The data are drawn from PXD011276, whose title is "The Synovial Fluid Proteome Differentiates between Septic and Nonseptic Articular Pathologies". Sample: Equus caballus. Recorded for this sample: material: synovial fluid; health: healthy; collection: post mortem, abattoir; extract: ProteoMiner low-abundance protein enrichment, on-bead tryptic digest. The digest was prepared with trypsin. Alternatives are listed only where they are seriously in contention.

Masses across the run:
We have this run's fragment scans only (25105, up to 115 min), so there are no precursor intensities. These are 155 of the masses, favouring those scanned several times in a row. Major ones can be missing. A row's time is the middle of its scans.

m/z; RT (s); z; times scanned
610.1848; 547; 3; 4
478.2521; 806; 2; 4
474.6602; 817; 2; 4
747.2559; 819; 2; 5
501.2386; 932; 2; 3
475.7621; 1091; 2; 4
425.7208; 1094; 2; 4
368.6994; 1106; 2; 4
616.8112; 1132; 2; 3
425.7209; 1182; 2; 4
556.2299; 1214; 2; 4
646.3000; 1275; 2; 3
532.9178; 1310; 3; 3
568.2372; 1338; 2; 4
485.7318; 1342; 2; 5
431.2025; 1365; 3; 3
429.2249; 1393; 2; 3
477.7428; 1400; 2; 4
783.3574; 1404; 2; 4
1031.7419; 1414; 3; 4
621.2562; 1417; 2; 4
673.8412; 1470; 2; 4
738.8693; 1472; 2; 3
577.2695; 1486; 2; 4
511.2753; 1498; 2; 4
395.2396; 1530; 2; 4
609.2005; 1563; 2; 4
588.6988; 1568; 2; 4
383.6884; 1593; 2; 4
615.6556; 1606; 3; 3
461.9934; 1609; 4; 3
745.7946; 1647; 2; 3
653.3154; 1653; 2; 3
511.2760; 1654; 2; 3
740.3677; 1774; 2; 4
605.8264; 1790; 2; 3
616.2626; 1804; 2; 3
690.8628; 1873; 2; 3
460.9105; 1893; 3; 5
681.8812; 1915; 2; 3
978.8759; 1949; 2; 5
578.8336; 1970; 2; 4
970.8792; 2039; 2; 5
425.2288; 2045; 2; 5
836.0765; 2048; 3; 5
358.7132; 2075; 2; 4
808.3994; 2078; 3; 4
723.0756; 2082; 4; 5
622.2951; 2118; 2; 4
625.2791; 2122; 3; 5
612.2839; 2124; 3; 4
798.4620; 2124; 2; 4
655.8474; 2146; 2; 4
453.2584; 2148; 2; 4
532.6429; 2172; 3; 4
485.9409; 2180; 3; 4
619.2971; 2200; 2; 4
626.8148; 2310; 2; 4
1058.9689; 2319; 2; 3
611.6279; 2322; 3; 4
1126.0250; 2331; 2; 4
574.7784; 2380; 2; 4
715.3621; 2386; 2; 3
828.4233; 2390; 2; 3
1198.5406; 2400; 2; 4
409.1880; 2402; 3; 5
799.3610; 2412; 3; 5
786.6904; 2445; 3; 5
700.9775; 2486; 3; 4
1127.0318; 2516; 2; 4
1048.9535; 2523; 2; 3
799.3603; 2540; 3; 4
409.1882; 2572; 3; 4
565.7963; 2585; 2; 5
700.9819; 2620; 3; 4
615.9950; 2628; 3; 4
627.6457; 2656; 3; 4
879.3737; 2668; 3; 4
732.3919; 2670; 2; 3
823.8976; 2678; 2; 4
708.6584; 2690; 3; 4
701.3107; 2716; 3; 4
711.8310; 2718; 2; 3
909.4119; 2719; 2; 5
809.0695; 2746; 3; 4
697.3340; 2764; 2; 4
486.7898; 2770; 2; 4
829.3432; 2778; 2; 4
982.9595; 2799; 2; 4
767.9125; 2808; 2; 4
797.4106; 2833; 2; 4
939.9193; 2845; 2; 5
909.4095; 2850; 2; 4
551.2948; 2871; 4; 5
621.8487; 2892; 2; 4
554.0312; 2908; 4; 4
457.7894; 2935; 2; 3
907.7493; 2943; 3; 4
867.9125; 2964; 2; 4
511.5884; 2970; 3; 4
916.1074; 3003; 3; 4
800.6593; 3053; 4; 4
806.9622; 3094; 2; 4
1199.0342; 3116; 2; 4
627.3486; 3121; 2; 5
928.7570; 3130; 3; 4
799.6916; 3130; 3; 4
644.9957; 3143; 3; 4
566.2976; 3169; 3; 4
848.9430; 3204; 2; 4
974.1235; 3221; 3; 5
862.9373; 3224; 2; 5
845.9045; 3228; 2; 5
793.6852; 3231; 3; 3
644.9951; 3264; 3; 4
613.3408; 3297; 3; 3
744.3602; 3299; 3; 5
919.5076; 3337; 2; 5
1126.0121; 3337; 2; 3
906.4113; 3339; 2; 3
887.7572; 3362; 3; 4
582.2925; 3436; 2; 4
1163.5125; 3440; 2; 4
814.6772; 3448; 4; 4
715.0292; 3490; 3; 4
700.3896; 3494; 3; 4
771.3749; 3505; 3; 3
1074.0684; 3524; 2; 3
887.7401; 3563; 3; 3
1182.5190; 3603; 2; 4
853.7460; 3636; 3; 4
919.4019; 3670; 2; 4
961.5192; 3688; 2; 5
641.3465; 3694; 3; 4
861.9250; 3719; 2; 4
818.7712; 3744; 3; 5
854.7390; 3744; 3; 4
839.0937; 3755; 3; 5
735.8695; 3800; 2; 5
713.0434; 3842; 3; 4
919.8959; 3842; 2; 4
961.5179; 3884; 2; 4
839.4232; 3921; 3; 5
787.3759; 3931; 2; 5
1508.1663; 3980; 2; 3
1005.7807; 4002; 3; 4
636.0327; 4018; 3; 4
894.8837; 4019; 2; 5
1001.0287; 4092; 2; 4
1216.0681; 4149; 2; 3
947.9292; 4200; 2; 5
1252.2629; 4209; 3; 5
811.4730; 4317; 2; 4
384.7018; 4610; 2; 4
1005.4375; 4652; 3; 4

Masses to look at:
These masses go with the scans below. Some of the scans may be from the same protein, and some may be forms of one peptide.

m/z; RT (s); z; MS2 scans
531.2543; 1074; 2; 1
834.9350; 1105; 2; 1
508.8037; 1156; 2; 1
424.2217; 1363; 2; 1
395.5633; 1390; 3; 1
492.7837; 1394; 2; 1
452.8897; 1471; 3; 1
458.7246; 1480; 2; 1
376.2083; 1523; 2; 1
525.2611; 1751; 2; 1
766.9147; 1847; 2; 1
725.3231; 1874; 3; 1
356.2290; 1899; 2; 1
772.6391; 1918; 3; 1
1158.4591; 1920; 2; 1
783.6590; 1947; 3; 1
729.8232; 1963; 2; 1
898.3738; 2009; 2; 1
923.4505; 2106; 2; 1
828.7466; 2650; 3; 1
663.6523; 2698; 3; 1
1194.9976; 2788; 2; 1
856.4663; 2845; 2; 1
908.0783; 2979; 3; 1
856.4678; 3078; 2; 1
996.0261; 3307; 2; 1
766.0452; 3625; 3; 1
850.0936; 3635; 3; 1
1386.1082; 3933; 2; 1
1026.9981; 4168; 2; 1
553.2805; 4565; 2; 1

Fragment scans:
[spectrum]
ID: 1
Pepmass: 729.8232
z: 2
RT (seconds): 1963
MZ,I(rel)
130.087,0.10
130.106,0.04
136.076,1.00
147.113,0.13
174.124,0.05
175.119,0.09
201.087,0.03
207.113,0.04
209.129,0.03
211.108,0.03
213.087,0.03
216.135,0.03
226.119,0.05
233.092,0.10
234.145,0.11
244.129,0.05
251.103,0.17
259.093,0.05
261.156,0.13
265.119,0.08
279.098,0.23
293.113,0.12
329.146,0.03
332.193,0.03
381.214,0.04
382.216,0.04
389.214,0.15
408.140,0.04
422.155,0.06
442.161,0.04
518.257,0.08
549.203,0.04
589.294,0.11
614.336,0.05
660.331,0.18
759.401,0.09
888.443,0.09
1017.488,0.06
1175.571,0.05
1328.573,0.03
Peptide call: YDYEEVAAEGANK (0.99)
From: Phosphoglucomutase-1 (PGM1, F6X8Q2)
Assigned peaks: 130.09 y1-NH3; 136.08 Imm-Y; 147.11 y1; 201.09 int(AE); 244.13 y2-NH3; 251.10 a2; 259.09 int(EE); 261.16 y2; 265.12 int(YE-CO); 279.10 b2; 293.11 int(YE); 329.15 int(AAEG); 332.19 y3; 389.21 y4; 408.14 int(DYE); 422.16 int(YEE); 442.16 b3; 518.26 y5; 589.29 y6; 660.33 y7; 759.40 y8; 888.44 y9; 1017.49 y10

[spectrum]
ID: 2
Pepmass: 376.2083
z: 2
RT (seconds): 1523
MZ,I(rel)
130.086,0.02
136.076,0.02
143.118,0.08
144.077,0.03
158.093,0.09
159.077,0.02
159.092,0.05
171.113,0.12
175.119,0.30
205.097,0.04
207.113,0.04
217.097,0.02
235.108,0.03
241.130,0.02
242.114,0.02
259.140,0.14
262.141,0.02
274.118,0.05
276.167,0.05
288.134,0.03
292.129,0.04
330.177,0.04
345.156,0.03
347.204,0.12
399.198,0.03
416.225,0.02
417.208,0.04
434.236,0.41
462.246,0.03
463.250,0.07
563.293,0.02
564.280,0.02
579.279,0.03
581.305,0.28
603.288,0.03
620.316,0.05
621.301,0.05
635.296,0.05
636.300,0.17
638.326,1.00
Peptide call: IGFSATR (0.99)
From: Adiponectin A (C1QB, F7BUV8)
Assigned peaks: 143.12 a2; 158.09 y1-NH3; 159.08 int(SA); 171.11 b2; 175.12 y1; 205.10 int(GF); 207.11 int(FS-CO); 217.10 int(FS-H2O); 235.11 int(FS); 259.14 y2-NH3; 274.12 int(GFS-H2O); 276.17 y2; 292.13 int(GFS); 330.18 y3-NH3; 347.20 y3; 416.23 y4-H2O; 417.21 y4-NH3; 434.24 y4; 563.29 y5-H2O; 564.28 y5-NH3; 581.31 y5; 620.32 y6-H2O; 621.30 y6-NH3; 638.33 y6

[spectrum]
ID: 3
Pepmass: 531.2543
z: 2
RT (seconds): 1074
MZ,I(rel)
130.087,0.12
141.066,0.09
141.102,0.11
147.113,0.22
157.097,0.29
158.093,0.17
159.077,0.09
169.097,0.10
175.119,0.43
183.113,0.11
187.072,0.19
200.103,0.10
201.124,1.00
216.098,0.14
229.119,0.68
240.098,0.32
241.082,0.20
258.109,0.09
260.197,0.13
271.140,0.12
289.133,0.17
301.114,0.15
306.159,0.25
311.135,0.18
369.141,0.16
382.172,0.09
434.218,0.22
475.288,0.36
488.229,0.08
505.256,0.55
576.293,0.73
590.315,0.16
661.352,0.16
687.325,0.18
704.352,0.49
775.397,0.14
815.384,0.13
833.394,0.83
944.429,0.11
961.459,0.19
Peptide call: VEEQAAQMR (0.99)
From: Apolipoprotein E (APOE, F6VBP9)
Assigned peaks: 158.09 y1-NH3; 175.12 y1; 200.10 int(QA); 201.12 a2; 229.12 b2; 240.10 int(EQ-H2O); 258.11 int(EQ); 271.14 int(QAA); 289.13 y2-NH3; 306.16 y2; 434.22 y3; 488.23 y4-NH3; 505.26 y4; 576.29 y5; 687.33 y6-NH3; 704.35 y6; 815.38 y7-H2O; 833.39 y7; 944.43 y8-H2O

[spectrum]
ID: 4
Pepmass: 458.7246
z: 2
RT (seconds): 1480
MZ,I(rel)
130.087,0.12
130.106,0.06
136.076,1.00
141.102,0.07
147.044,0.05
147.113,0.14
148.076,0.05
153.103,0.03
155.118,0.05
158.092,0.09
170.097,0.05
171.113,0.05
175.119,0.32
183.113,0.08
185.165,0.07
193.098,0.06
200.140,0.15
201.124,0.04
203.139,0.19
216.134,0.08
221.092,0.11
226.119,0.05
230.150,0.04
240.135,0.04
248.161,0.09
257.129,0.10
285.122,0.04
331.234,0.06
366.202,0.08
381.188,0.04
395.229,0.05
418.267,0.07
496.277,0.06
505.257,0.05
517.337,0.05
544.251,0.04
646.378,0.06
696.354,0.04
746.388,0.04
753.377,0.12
Peptide call: YGAETFTK (0.99)
From: Pregnancy zone protein (LOC100061763, F6REX3)
Assigned peaks: 130.09 y1-NH3; 136.08 Imm-Y; 147.11 y1; 193.10 a2; 221.09 b2; 230.15 y2-H2O; 248.16 y2; 395.23 y3; 496.28 y4; 696.35 y6; 753.38 y7

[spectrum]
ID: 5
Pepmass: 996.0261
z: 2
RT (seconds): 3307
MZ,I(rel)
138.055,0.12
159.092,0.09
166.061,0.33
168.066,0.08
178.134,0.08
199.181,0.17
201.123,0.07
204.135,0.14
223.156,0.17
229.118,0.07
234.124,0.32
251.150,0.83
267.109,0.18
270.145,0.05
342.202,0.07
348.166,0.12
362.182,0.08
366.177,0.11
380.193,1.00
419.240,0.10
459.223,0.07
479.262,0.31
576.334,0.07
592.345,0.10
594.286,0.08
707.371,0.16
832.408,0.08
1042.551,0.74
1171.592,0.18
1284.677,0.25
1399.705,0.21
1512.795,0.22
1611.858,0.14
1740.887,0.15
Peptide call: IHEVLDLEPLGPVC[+57.0215]PFR (0.99)
From: Decorin (DCN, O46542)
Assigned peaks: 201.12 int(EV-CO); 223.16 a2; 229.12 int(EV); 251.15 b2; 267.11 int(HE); 342.20 int(EVL); 348.17 int(HEV-H2O); 362.18 b3-H2O; 366.18 int(HEV); 380.19 b3; 419.24 y3; 479.26 b4; 592.35 b5; 707.37 b6; 832.41 y7; 1042.55 y9; 1171.59 y10; 1284.68 y11; 1399.71 y12; 1512.80 y13; 1611.86 y14; 1740.89 y15

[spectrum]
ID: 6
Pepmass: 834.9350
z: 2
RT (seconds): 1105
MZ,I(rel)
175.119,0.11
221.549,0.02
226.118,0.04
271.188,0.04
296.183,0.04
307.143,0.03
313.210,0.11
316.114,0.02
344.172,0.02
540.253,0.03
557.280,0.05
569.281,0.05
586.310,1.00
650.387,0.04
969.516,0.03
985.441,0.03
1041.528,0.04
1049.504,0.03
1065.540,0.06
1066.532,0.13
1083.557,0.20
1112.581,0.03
Peptide call: RREDSKPVDPQWR (0.90)
From: Serpin family D member 1 (SERPIND1, F7BM31)
Assigned peaks: 175.12 y1; 226.12 int(PQ); 296.18 b2-NH3; 313.21 b2; 344.17 y2-NH3; 540.25 b4-NH3; 557.28 b4; 569.28 y4-NH3; 586.31 y4; 1065.54 b9-H2O; 1066.53 b9-NH3; 1083.56 b9; 1112.58 y9

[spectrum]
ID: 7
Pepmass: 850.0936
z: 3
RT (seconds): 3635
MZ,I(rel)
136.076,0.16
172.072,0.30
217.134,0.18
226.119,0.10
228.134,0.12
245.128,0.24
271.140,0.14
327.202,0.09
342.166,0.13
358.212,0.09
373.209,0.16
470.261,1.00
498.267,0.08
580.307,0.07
Peptide call: GNVQVVIPFLTESYNSSQDPPEK (0.60)
From: Ubiquitin-like modifier-activating enzyme 1 (UBA1, A0A9L0SGW6), if the peptide is right
Assigned peaks: 136.08 Imm-Y; 172.07 b2; 217.13 int(PF-CO); 228.13 int(VQ); 245.13 int(PF); 271.14 b3; 327.20 int(VQV); 358.21 int(IPF); 373.21 y3; 470.26 y4; 498.27 b5; 580.31 b6-NH3

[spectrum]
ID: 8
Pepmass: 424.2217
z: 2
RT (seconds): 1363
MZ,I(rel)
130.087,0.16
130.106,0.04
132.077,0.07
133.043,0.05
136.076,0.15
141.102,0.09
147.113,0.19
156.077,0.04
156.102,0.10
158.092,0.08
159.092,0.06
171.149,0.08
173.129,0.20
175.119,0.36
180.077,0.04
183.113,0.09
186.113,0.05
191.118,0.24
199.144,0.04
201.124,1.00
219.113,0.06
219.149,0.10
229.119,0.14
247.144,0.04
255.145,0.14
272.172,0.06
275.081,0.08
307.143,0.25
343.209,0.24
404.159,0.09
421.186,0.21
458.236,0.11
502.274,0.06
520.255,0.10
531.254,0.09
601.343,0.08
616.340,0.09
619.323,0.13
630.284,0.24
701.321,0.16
Peptide call: DIVVNC[+57.0215]K (0.99)
From: Histidine-rich glycoprotein (hrg, A0A915VF08)
Assigned peaks: 130.09 y1-NH3; 133.04 Imm-C(cam); 147.11 y1; 171.15 int(VV-CO); 199.14 int(VV); 201.12 a2; 229.12 b2; 275.08 int(NC[+57.0215]); 307.14 y2; 404.16 y3-NH3; 421.19 y3; 520.26 y4; 619.32 y5

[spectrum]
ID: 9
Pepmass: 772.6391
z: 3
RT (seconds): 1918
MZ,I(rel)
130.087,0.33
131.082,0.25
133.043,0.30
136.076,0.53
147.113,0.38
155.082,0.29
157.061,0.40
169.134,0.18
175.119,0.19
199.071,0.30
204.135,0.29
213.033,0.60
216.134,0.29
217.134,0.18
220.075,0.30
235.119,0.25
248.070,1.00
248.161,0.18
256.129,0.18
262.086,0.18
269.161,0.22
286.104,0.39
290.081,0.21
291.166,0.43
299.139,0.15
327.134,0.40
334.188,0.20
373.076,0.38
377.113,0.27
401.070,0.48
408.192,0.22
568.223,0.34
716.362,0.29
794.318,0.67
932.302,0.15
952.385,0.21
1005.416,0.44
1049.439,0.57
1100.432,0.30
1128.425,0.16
Peptide call: SC[+57.0215]ESDSPFPVHPGTPEC[+57.0215]C[+57.0215]TK plus an aluminium ion in place of three protons (+23.958 Da), site not determined (0.40)
From: Vitamin D-binding protein (GC, F6T0P6), if the peptide is right
Assigned peaks: 130.09 y1-NH3; 133.04 Imm-C(cam); 147.11 y1; 220.08 a2; 248.07 b2; 248.16 y2; 256.13 int(PGT); 334.19 int(PVH); 373.08 a3; 401.07 b3; 408.19 y3; 568.22 y4; 794.32 y6; 952.39 y8; 1049.44 y9

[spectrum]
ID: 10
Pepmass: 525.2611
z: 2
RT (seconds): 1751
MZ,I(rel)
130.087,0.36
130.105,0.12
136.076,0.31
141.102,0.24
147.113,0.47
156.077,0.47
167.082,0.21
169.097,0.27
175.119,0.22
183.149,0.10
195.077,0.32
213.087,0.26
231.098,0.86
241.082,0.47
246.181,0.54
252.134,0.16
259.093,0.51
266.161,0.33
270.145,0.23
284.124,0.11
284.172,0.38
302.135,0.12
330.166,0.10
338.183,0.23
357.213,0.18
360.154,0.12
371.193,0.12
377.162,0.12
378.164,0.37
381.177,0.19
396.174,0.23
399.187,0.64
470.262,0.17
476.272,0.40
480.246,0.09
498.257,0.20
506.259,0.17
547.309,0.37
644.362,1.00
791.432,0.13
Peptide call: EEFPATEVK (0.99)
From: Pregnancy zone protein (LOC100061763, F6REX3)
Assigned peaks: 130.09 y1-NH3; 141.10 int(PA-CO); 147.11 y1; 169.10 int(PA); 231.10 a2; 241.08 b2-H2O; 246.18 y2; 252.13 int(PAT-H2O); 259.09 b2; 270.15 int(PAT); 284.12 int(ATE-H2O); 302.14 int(ATE); 330.17 int(TEV); 357.21 y3-H2O; 378.16 a3; 399.19 int(PATE); 476.27 y4; 498.26 int(PATEV); 547.31 y5; 644.36 y6; 791.43 y7

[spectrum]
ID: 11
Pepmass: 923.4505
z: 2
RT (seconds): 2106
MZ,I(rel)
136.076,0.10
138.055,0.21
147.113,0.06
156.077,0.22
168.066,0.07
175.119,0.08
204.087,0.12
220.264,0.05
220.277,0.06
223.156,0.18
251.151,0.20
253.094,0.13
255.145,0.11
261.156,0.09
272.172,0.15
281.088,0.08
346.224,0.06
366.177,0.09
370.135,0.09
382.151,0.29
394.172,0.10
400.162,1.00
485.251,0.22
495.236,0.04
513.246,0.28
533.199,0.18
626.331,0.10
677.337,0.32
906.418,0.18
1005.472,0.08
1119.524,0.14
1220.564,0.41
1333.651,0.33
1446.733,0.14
Peptide call: FDHLITNVNDNYQPR (0.99)
From: Adiponectin A (C1QB, F7BUV8)
Assigned peaks: 136.08 Imm-Y; 175.12 y1; 223.16 int(HL-CO); 251.15 int(HL); 253.09 int(DH); 255.15 y2-NH3; 272.17 y2; 366.18 int(DHL); 382.15 b3-H2O; 400.16 b3; 485.25 a4; 495.24 b4-H2O; 513.25 b4; 626.33 b5; 677.34 y5; 1005.47 y8; 1119.52 y9; 1220.56 y10; 1333.65 y11; 1446.73 y12

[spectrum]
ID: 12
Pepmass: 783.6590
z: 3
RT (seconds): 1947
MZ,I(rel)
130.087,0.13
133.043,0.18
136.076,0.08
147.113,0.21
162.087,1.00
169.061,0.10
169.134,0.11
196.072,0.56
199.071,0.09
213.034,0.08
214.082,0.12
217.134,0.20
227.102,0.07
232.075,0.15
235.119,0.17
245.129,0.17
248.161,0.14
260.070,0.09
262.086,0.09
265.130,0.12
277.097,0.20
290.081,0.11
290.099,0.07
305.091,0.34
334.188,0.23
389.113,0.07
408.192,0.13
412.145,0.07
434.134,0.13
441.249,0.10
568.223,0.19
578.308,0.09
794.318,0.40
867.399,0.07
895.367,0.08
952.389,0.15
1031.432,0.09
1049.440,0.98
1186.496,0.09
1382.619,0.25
Peptide call: [+57.0215]-SC[+57.0215]ESDSPFPVHPGTPEC[+57.0215]C[+57.0215]TK (0.90)
From: Vitamin D-binding protein (GC, F6T0P6)
Assigned peaks: 130.09 y1-NH3; 133.04 Imm-C(cam); 147.11 y1; 217.13 int(PF-CO); 227.10 int(PE); 235.12 int(HP); 245.13 int(PF); 248.16 y2; 262.09 int(C[+57.0215]T); 277.10 a2; 290.08 int(C[+57.0215]E); 290.10 int(SDS); 305.09 b2; 334.19 int(PVH); 408.19 y3; 434.13 b3; 441.25 int(PFPV); 568.22 y4; 578.31 int(PFPVH); 794.32 y6; 895.37 y7; 952.39 y8; 1031.43 y9-H2O; 1049.44 y9; 1186.50 y10; 1382.62 y12

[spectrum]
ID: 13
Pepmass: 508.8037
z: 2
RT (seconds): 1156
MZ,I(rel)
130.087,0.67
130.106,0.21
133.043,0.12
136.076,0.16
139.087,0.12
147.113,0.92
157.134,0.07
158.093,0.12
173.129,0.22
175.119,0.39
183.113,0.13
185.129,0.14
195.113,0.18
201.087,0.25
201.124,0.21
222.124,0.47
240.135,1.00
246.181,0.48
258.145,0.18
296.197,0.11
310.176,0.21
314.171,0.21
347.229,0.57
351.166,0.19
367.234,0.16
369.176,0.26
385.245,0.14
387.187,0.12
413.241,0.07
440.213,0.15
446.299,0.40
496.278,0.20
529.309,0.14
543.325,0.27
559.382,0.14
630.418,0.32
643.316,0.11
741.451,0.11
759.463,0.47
Peptide call: EKEAIVTVK (0.99)
From: Pregnancy zone protein (LOC100061763, F6REX3)
Assigned peaks: 130.09 y1-NH3; 147.11 y1; 157.13 int(AI-CO); 173.13 int(VT-CO); 183.11 int(VT-H2O); 185.13 int(AI); 201.09 int(EA); 201.12 int(VT); 240.14 b2-H2O; 246.18 y2; 258.15 b2; 314.17 int(EAI); 347.23 y3; 369.18 b3-H2O; 385.25 int(AIVT); 387.19 b3; 413.24 int(EAIV); 440.21 b4-H2O; 446.30 y4; 559.38 y5; 630.42 y6; 741.45 y7-H2O; 759.46 y7

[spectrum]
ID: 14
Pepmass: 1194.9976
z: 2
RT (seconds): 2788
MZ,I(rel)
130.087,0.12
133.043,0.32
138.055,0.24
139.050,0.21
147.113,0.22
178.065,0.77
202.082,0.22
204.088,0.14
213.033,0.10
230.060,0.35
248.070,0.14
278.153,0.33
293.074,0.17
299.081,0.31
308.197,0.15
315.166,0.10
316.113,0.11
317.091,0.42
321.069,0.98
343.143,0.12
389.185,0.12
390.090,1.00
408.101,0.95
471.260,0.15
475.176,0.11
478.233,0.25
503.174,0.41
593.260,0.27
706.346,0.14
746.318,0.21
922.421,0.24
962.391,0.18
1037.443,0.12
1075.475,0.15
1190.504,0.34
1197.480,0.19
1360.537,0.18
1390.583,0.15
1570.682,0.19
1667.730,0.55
Peptide call: C[+57.0215]C[+57.0215]SINSPPLYC[+57.0215]DSEIDAEMK (0.99)
From: Vitamin D-binding protein (GC, F6T0P6)
Assigned peaks: 130.09 y1-NH3; 133.04 a1; 147.11 y1; 202.08 int(NS); 230.06 int(C[+57.0215]S-H2O); 248.07 int(C[+57.0215]S); 278.15 y2; 293.07 a2; 308.20 int(PPL); 315.17 int(SIN); 316.11 int(DAE); 321.07 b2; 389.19 y3-H2O; 390.09 b3-H2O; 408.10 b3; 471.26 int(PPLY); 478.23 y4; 503.17 b4-H2O; 593.26 y5; 706.35 y6; 746.32 int(PPLYC[+57.0215]D); 922.42 y8; 1037.44 y9; 1197.48 y10; 1360.54 y11; 1570.68 y13; 1667.73 y14

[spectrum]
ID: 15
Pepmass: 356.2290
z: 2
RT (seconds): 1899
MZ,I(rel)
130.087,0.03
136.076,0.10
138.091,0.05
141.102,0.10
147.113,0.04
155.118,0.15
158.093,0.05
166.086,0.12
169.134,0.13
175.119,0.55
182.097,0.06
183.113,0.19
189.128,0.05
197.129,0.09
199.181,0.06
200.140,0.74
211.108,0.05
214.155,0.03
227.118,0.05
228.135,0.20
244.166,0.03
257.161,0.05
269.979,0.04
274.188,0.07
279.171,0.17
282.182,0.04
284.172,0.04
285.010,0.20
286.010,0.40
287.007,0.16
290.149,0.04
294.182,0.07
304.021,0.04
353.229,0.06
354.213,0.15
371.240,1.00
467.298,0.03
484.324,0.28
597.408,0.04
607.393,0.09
Peptide call: GAVIPVR (0.50); GAVLPVR (0.50)
I/L variants: identical fragment masses.
From: Fas activated serine/threonine kinase (FASTK, A0A3Q2IBJ9)
Assigned peaks under the best match: 158.09 y1-NH3; 169.13 int(PV-CO); 175.12 y1; 197.13 int(PV); 200.14 a3; 228.14 b3; 257.16 y2-NH3; 274.19 y2; 353.23 y3-H2O; 354.21 y3-NH3; 371.24 y3; 467.30 y4-NH3; 484.32 y4

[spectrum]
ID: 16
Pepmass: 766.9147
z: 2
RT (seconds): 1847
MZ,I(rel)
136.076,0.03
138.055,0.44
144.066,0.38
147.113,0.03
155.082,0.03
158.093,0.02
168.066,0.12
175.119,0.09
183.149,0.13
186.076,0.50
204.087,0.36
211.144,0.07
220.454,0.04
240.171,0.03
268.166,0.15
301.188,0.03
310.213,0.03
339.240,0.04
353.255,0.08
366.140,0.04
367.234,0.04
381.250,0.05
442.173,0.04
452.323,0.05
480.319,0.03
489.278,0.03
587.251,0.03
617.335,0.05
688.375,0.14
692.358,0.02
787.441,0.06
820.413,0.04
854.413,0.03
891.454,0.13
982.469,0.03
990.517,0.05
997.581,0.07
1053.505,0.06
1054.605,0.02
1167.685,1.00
Peptide call: LGPLVAQAAT[+365.1322]AR (0.90)
From: Apolipoprotein E (APOE, F6VBP9)
Assigned peaks: 138.06 oxonium HexNAc fragment; 144.07 oxonium HexNAc fragment; 155.08 int(GP); 158.09 y1-NH3; 168.07 oxonium HexNAc-2H2O; 175.12 y1; 183.15 int(PL-CO); 186.08 oxonium HexNAc-H2O; 204.09 oxonium HexNAc; 211.14 int(PL); 240.17 a3; 268.17 b3; 310.21 int(PLV); 353.26 a4; 366.14 oxonium HexHexNAc; 367.23 int(GPLV); 381.25 b4; 452.32 a5; 480.32 b5; 489.28 y5; 617.34 y6; 688.38 y7; 787.44 y8; 997.58 y10; 1054.61 y11; 1167.69 Y0

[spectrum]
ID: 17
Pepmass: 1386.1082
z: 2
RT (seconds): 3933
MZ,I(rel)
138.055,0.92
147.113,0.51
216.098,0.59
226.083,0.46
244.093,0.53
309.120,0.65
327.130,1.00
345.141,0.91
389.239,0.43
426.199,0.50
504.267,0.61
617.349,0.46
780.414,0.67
Peptide call: ENTVTNEWITEGEEDEDYLDLEK (0.90)
From: Serpin family D member 1 (SERPIND1, F7BM31)
Assigned peaks: 147.11 y1; 216.10 a2; 226.08 b2-H2O; 244.09 b2; 327.13 b3-H2O; 345.14 b3; 389.24 y3; 426.20 b4-H2O; 504.27 y4; 617.35 y5; 780.41 y6

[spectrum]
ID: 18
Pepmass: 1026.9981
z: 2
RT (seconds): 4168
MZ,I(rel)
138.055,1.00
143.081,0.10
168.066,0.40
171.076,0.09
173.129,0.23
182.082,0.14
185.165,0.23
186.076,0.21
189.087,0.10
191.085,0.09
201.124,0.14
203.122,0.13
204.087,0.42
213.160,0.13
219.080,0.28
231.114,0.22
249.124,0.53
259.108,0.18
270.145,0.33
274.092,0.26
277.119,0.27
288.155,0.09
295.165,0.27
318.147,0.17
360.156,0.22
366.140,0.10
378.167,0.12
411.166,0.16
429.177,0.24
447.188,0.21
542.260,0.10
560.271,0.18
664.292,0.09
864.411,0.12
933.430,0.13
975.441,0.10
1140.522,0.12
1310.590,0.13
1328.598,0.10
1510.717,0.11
Peptide call: EFTSLGKDDFTSLSMVLY (0.90)
From: Vitamin D-binding protein (GC, F6T0P6)
Assigned peaks: 182.08 y1; 249.12 a2; 259.11 b2-H2O; 270.15 int(SLS-H2O); 277.12 b2; 288.16 int(SLS); 295.17 y2; 318.15 int(SMV); 360.16 b3-H2O; 378.17 b3; 447.19 b4-H2O; 560.27 b5-H2O; 975.44 b9-H2O; 1140.52 b10; 1310.59 b12-H2O; 1328.60 b12; 1510.72 b14-H2O

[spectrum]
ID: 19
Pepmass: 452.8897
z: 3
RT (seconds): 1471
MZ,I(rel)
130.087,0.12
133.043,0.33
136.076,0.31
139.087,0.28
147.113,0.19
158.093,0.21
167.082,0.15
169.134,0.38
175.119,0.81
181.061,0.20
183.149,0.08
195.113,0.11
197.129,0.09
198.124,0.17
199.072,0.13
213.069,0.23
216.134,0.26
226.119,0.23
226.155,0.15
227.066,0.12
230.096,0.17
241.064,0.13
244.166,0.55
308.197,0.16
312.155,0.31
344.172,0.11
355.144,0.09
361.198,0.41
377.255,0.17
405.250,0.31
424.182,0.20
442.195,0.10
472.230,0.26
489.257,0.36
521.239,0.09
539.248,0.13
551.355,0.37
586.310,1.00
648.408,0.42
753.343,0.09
Peptide call: EDSKPVDPQWR (0.90)
From: Serpin family D member 1 (SERPIND1, F7BM31)
Assigned peaks: 158.09 y1-NH3; 175.12 y1; 227.07 b2-H2O; 312.16 int(PVD); 344.17 y2-NH3; 361.20 y2; 442.20 b4-H2O; 472.23 y3-NH3; 489.26 y3; 539.25 b5-H2O; 586.31 y4; 753.34 b7-H2O

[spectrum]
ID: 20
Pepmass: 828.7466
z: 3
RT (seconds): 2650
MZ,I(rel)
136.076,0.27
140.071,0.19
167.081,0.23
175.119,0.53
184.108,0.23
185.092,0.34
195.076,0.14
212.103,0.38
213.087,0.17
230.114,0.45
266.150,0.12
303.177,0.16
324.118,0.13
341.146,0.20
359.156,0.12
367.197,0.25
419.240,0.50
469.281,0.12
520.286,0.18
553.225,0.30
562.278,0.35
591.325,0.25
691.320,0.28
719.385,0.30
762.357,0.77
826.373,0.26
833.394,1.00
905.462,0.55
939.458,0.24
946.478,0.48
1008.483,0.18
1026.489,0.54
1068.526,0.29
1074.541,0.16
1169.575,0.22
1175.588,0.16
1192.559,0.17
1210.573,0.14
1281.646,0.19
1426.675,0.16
Peptide call: VYYREDLSPSVTQLAAEC[+57.0215]VQR (0.99)
From: Nidogen-1 (NID1, F6XH19)
Assigned peaks: 136.08 Imm-Y; 167.08 int(SP-H2O); 175.12 y1; 185.09 int(SP); 303.18 y2; 562.28 y4; 691.32 y5; 762.36 y6; 826.37 b6; 833.39 y7; 939.46 b7; 946.48 y8; 1008.48 b8-H2O; 1026.49 b8; 1074.54 y9; 1175.59 y10; 1192.56 b10-H2O; 1210.57 b10
Probably co-isolated: QTEQTYWQATPFR, charge 2, m/z 828.40; its peaks: 230.11 b2; 359.16 b3; 419.24 y3; 520.29 y4; 591.33 y5; 719.39 y6; 905.46 y7; 1068.53 y8; 1169.58 y9; 1426.68 y11

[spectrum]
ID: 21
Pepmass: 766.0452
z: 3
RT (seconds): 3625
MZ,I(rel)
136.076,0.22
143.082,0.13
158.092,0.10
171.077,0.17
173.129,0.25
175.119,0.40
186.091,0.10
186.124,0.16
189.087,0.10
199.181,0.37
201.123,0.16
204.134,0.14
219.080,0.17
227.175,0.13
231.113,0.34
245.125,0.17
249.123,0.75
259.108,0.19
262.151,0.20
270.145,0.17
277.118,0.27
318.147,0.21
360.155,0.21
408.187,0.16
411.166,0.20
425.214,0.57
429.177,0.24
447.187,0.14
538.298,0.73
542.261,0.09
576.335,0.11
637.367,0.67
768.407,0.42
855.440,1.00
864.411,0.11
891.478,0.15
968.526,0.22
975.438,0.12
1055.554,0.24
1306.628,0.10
Relative to scan 18, the neutral mass is about 243.13 Da heavier. The peaks in common include that scan's b2. Moved by the same mass: that scan's y1 to 425.21 (y3 here), y2 to 538.30 (y4 here).
Peptide call: EFTSLGKDDFTSLSMVLYSR (0.99)
From: Vitamin D-binding protein (GC, F6T0P6)
Assigned peaks: 136.08 Imm-Y; 158.09 y1-NH3; 171.08 int(TS-H2O); 173.13 int(SL-CO); 175.12 y1; 186.12 int(GK); 189.09 int(TS); 201.12 int(SL); 219.08 int(SM); 245.13 y2-NH3; 249.12 a2; 259.11 b2-H2O; 262.15 y2; 277.12 b2; 318.15 int(SMV); 360.16 b3-H2O; 408.19 y3-NH3; 425.21 y3; 447.19 b4-H2O; 538.30 y4; 637.37 y5; 768.41 y6; 855.44 y7; 968.53 y8; 975.44 b9-H2O; 1055.55 y9

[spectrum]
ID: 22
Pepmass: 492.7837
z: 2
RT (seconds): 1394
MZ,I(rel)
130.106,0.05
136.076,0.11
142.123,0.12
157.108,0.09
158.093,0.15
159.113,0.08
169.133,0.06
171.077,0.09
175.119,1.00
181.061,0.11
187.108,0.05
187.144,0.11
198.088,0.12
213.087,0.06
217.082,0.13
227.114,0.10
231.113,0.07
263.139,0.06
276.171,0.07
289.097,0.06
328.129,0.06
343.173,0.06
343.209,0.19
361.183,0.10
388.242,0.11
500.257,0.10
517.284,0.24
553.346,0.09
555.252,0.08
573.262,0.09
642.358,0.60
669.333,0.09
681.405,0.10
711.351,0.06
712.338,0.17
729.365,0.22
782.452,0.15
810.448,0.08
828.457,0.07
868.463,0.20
Peptide call: VSRPLQER (0.98)
From: Apolipoprotein E (APOE, F6VBP9)
Assigned peaks: 157.11 y1-H2O; 158.09 y1-NH3; 159.11 a2; 175.12 y1; 187.11 b2; 343.21 b3; 553.35 b5; 642.36 y5; 681.41 b6; 782.45 a7; 810.45 b7; 868.46 y7-NH3

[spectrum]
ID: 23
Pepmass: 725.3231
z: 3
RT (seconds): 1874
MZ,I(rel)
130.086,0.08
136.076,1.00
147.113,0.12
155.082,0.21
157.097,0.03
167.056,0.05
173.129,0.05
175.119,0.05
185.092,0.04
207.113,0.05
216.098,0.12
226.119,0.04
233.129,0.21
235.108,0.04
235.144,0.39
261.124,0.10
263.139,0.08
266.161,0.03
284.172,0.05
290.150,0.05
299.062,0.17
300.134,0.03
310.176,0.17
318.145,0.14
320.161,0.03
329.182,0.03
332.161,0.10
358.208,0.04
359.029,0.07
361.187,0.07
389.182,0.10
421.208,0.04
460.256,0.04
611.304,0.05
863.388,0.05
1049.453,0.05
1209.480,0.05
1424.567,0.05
Peptide call: VYGPYAVTNC[+57.0215]GEHDTAEYK (0.99)
From: Tyrosine-protein phosphatase non-receptor type (PTPN6, F6U9W6)
Assigned peaks: 130.09 y1-NH3; 136.08 Imm-Y; 147.11 y1; 155.08 int(GP); 207.11 int(YA-CO); 216.10 int(TN); 233.13 int(PY-CO); 235.11 int(YA); 235.14 a2; 261.12 int(PY); 263.14 b2; 310.18 y2; 318.15 int(YGP); 320.16 b3; 332.16 int(PYA); 389.18 int(GPYA); 421.21 y3-H2O; 611.30 y5; 863.39 y7; 1049.45 y9; 1209.48 y10; 1424.57 y12

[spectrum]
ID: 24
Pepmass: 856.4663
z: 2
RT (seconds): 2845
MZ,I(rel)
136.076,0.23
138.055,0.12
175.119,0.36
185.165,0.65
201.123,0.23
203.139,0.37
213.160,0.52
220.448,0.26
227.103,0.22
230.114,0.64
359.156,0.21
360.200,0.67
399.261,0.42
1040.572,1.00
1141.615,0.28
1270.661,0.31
Peptide call: IVTQETPELLLDQGR (0.90)
From: Lipid-binding serum glycoprotein N-terminal domain-containing protein (LOC106781244, F6TY91)
Assigned peaks: 175.12 y1; 185.17 a2; 201.12 int(VT); 213.16 b2; 227.10 int(PE); 230.11 int(TQ); 359.16 int(TQE); 360.20 y3; 1040.57 y9; 1141.62 y10; 1270.66 y11

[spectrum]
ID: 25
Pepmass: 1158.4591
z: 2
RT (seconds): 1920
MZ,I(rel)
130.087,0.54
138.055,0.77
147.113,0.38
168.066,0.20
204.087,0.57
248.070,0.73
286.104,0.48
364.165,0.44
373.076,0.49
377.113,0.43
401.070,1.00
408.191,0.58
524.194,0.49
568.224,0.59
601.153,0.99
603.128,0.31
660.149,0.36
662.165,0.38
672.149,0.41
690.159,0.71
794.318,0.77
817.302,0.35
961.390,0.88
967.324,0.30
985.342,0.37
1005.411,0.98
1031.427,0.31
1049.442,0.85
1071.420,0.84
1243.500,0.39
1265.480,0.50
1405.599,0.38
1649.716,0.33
Peptide call: SC[+57.0215]ESDSPFPVHPGTPEC[+57.0215]C[+57.0215]TK and an aluminium ion in place of three protons (+23.958 Da), position not fixed by the fragments (0.40)
From: Vitamin D-binding protein (GC, F6T0P6), if the peptide is right
Assigned peaks: 130.09 y1-NH3; 147.11 y1; 248.07 b2; 373.08 a3; 401.07 b3; 408.19 y3; 568.22 y4; 603.13 b5; 662.17 a6; 672.15 b6-H2O; 690.16 b6; 794.32 y6; 1031.43 y9-H2O; 1049.44 y9

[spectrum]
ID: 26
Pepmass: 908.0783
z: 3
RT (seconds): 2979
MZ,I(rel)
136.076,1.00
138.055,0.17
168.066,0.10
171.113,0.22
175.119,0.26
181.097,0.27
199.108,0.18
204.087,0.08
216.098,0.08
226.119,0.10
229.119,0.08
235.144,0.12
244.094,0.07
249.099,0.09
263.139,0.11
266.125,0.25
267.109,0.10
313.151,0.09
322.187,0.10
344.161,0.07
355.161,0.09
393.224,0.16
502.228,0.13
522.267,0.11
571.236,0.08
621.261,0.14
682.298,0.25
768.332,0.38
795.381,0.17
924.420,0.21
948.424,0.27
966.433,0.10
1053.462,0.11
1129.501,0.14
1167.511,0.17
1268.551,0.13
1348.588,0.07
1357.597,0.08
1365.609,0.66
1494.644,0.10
Peptide call: HQPQ[+0.9840]EFPTYVEPTNEEIC[+57.0215]EAFR (0.75); HQ[+0.9840]PQEFPTYVEPTNEEIC[+57.0215]EAFR (0.20)
The fragments leave the site open.
From: Vitamin D-binding protein (GC, F6T0P6)
Assigned peaks under the best match: 136.08 Imm-Y; 171.11 int(PT-CO); 175.12 y1; 181.10 int(PT-H2O); 199.11 int(PT); 216.10 int(TN); 226.12 int(QP); 229.12 int(VE); 235.14 int(YV-CO); 244.09 int(NE); 249.10 b2-NH3; 263.14 int(YV); 266.13 b2; 313.15 int(PTN); 322.19 y2; 355.16 int(QPQ[+0.9840]); 393.22 y3; 522.27 y4; 571.24 int(PTNEE); 621.26 b5; 682.30 y5; 768.33 b6; 795.38 y6; 924.42 y7; 948.42 b8-H2O; 966.43 b8; 1053.46 y8; 1129.50 b9; 1167.51 y9; 1268.55 y10; 1348.59 y11-NH3; 1357.60 b11; 1365.61 y11; 1494.64 y12

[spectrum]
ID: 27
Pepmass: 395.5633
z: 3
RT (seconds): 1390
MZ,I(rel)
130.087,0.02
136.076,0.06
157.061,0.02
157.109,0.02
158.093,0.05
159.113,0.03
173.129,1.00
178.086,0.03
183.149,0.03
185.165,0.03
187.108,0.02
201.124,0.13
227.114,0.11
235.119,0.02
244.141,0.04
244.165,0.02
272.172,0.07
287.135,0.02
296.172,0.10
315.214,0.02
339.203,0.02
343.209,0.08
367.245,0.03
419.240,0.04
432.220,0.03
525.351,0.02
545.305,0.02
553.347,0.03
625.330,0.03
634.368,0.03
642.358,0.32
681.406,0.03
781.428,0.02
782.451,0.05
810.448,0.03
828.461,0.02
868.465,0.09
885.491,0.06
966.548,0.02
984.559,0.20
Peptide call: SLVSRPLQER (0.99)
From: Apolipoprotein E (APOE, F6VBP9)
Assigned peaks: 157.11 y1-H2O; 158.09 y1-NH3; 159.11 int(VS-CO); 173.13 a2; 187.11 int(VS); 201.12 b2; 244.14 int(SR); 287.14 y2-NH3; 339.20 int(PLQ); 343.21 int(VSR); 367.25 int(RPL); 432.22 y3; 545.31 y4; 625.33 y5-NH3; 642.36 y5; 781.43 y6-NH3; 868.47 y7-NH3; 885.49 y7; 966.55 y8-H2O; 984.56 y8

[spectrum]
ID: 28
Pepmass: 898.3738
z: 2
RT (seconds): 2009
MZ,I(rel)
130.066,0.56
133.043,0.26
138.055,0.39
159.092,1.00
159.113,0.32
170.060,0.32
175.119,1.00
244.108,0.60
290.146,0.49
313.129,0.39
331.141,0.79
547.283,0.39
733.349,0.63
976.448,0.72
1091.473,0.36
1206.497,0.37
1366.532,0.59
Peptide call: WGSVC[+57.0215]DDGWGEKEDR (0.99)
From: CD5 molecule like (CD5L, A0A9L0TP99)
Assigned peaks: 133.04 Imm-C(cam); 159.09 Imm-W; 175.12 y1; 244.11 b2; 290.15 y2; 313.13 b3-H2O; 331.14 b3; 547.28 y4; 733.35 y6; 976.45 y8; 1091.47 y9; 1206.50 y10; 1366.53 y11

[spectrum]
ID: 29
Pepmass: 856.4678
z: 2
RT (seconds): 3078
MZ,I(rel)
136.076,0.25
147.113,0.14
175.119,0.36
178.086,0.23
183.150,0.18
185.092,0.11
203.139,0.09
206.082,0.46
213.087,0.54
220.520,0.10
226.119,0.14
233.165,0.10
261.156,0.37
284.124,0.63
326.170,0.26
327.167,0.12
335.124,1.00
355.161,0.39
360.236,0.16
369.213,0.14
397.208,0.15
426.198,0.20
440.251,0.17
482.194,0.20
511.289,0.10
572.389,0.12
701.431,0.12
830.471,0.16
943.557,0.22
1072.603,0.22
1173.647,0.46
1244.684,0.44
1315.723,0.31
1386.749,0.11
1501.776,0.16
Peptide call: LPDAAATELEELVGKR (0.99)
From: Vitamin D-binding protein (GC, F6T0P6)
Assigned peaks: 175.12 y1; 183.15 a2; 284.12 int(PDA); 326.17 b3; 355.16 int(PDAA); 360.24 y3; 369.21 a4; 397.21 b4; 426.20 int(PDAAA); 572.39 y5; 701.43 y6; 830.47 y7; 943.56 y8; 1072.60 y9; 1173.65 y10; 1244.68 y11; 1315.72 y12; 1386.75 y13; 1501.78 y14

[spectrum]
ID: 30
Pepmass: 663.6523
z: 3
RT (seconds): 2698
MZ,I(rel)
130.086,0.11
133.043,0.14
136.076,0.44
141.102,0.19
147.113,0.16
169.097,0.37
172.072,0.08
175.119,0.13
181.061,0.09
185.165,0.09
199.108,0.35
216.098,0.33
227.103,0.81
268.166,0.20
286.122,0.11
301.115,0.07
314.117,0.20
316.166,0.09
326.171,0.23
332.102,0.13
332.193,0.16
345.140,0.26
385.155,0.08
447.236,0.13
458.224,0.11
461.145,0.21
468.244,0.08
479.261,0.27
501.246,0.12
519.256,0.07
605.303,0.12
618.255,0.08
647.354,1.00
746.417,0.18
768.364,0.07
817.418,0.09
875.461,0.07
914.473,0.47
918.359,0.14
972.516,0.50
Peptide call: SQELC[+57.0215]GNEVPEVPAFGQK (0.99)
From: Pregnancy zone protein (LOC100061763, F6REX3)
Assigned peaks: 130.09 y1-NH3; 133.04 Imm-C(cam); 147.11 y1; 216.10 b2; 268.17 int(VPA); 301.12 int(GNE); 316.17 int(PAF); 326.17 int(EVP); 332.10 int(C[+57.0215]GN); 332.19 y3; 345.14 b3; 458.22 b4; 461.15 int(C[+57.0215]GNE); 479.26 y4; 501.25 int(PAFGQ); 618.26 b5; 647.35 y6; 746.42 y7; 875.46 y8; 918.36 b8; 972.52 y9

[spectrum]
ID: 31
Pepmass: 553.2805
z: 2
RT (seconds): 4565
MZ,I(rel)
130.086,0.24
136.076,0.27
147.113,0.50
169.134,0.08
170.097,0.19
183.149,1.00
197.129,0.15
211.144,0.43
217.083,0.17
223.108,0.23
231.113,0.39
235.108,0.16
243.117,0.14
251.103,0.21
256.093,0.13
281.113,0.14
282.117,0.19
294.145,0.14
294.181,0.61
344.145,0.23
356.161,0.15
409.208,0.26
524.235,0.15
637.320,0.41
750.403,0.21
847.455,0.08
Peptide call: [-17.0265]-QFPILDDFK (0.99)
From: Serpin family D member 1 (SERPIND1, F7BM31)
Assigned peaks: 130.09 y1-NH3; 147.11 y1; 183.15 int(PI-CO); 211.14 int(PI); 231.11 a2; 294.18 y2; 344.15 int(LDD); 356.16 b3; 409.21 y3; 524.24 y4; 637.32 y5; 750.40 y6; 847.46 y7

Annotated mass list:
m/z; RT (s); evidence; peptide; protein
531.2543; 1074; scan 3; VEEQAAQMR; APOE
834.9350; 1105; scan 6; RREDSKPVDPQWR; SERPIND1
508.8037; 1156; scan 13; EKEAIVTVK; Pregnancy zone protein (F6REX3)
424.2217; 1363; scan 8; DIVVNC[+57.0215]K; hrg
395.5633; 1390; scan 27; SLVSRPLQER; APOE
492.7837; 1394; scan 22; VSRPLQER; APOE
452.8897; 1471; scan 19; EDSKPVDPQWR; SERPIND1
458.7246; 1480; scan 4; YGAETFTK; Pregnancy zone protein (F6REX3)
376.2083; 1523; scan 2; IGFSATR; C1QB
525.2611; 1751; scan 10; EEFPATEVK; Pregnancy zone protein (F6REX3)
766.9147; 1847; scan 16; LGPLVAQAAT[+365.1322]AR; APOE
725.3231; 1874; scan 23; VYGPYAVTNC[+57.0215]GEHDTAEYK; PTPN6
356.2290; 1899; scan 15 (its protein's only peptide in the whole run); GAVIPVR (I or L uncertain); FASTK (rests on one peptide)
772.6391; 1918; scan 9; SC[+57.0215]ESDSPFPVHPGTPEC[+57.0215]C[+57.0215]TK with an aluminium ion in place of three protons (+23.958 Da); the site is not settled (only a guess); Vitamin D-binding protein (F6T0P6), if the peptide is right
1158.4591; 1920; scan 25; SC[+57.0215]ESDSPFPVHPGTPEC[+57.0215]C[+57.0215]TK, carrying an aluminium ion in place of three protons (+23.958 Da) at an undetermined site (only a guess); Vitamin D-binding protein (F6T0P6), if the peptide is right
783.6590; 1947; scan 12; [+57.0215]-SC[+57.0215]ESDSPFPVHPGTPEC[+57.0215]C[+57.0215]TK; Vitamin D-binding protein (F6T0P6)
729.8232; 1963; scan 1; YDYEEVAAEGANK; PGM1
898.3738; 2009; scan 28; WGSVC[+57.0215]DDGWGEKEDR; CD5L
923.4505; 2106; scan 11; FDHLITNVNDNYQPR; C1QB
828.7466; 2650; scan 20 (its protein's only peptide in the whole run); VYYREDLSPSVTQLAAEC[+57.0215]VQR; NID1 (rests on one peptide)
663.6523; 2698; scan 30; SQELC[+57.0215]GNEVPEVPAFGQK; Pregnancy zone protein (F6REX3)
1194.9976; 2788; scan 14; C[+57.0215]C[+57.0215]SINSPPLYC[+57.0215]DSEIDAEMK; Vitamin D-binding protein (F6T0P6)
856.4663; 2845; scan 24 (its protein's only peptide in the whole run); IVTQETPELLLDQGR; Lipid-binding serum glycoprotein N-terminal domain-containing protein (F6TY91) (rests on one peptide)
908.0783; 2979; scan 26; HQPQ[+0.9840]EFPTYVEPTNEEIC[+57.0215]EAFR (site uncertain); Vitamin D-binding protein (F6T0P6)
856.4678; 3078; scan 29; LPDAAATELEELVGKR; Vitamin D-binding protein (F6T0P6)
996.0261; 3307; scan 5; IHEVLDLEPLGPVC[+57.0215]PFR; DCN
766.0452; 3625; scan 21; EFTSLGKDDFTSLSMVLYSR; Vitamin D-binding protein (F6T0P6)
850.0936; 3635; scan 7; GNVQVVIPFLTESYNSSQDPPEK (uncertain); UBA1, if the peptide is right
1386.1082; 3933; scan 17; ENTVTNEWITEGEEDEDYLDLEK; SERPIND1
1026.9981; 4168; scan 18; EFTSLGKDDFTSLSMVLY; Vitamin D-binding protein (F6T0P6)
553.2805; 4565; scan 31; [-17.0265]-QFPILDDFK; SERPIND1

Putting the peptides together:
- Scans 2 and 11: 2 peptides of Adiponectin A (C1QB, F7BUV8). These scans cover residues 121-127 and 141-155 of its 252 residues.
- Scans 3, 16, 22 and 27: 4 peptides of Apolipoprotein E (APOE, F6VBP9). These scans cover residues 196-217 and 247-255 of its 303 residues.
- Scans 4, 10, 13 and 30: 4 peptides of Pregnancy zone protein (LOC100061763, F6REX3). These scans cover residues 726-734, 885-902, 1269-1276 and 1278-1286 of its 1477 residues.
- Scans 6, 17, 19 and 31: 4 peptides of Serpin family D member 1 (SERPIND1, F7BM31). These scans cover residues 30-42, 61-83 and 226-234 of its 496 residues.
- Scans 12, 14, 18, 21, 26 and 29: 6 peptides of Vitamin D-binding protein (GC, F6T0P6). These scans cover residues 45-64, 109-128, 142-163, 444-459 and 466-485 of its 488 residues. Scans 9 and 25 may belong here too.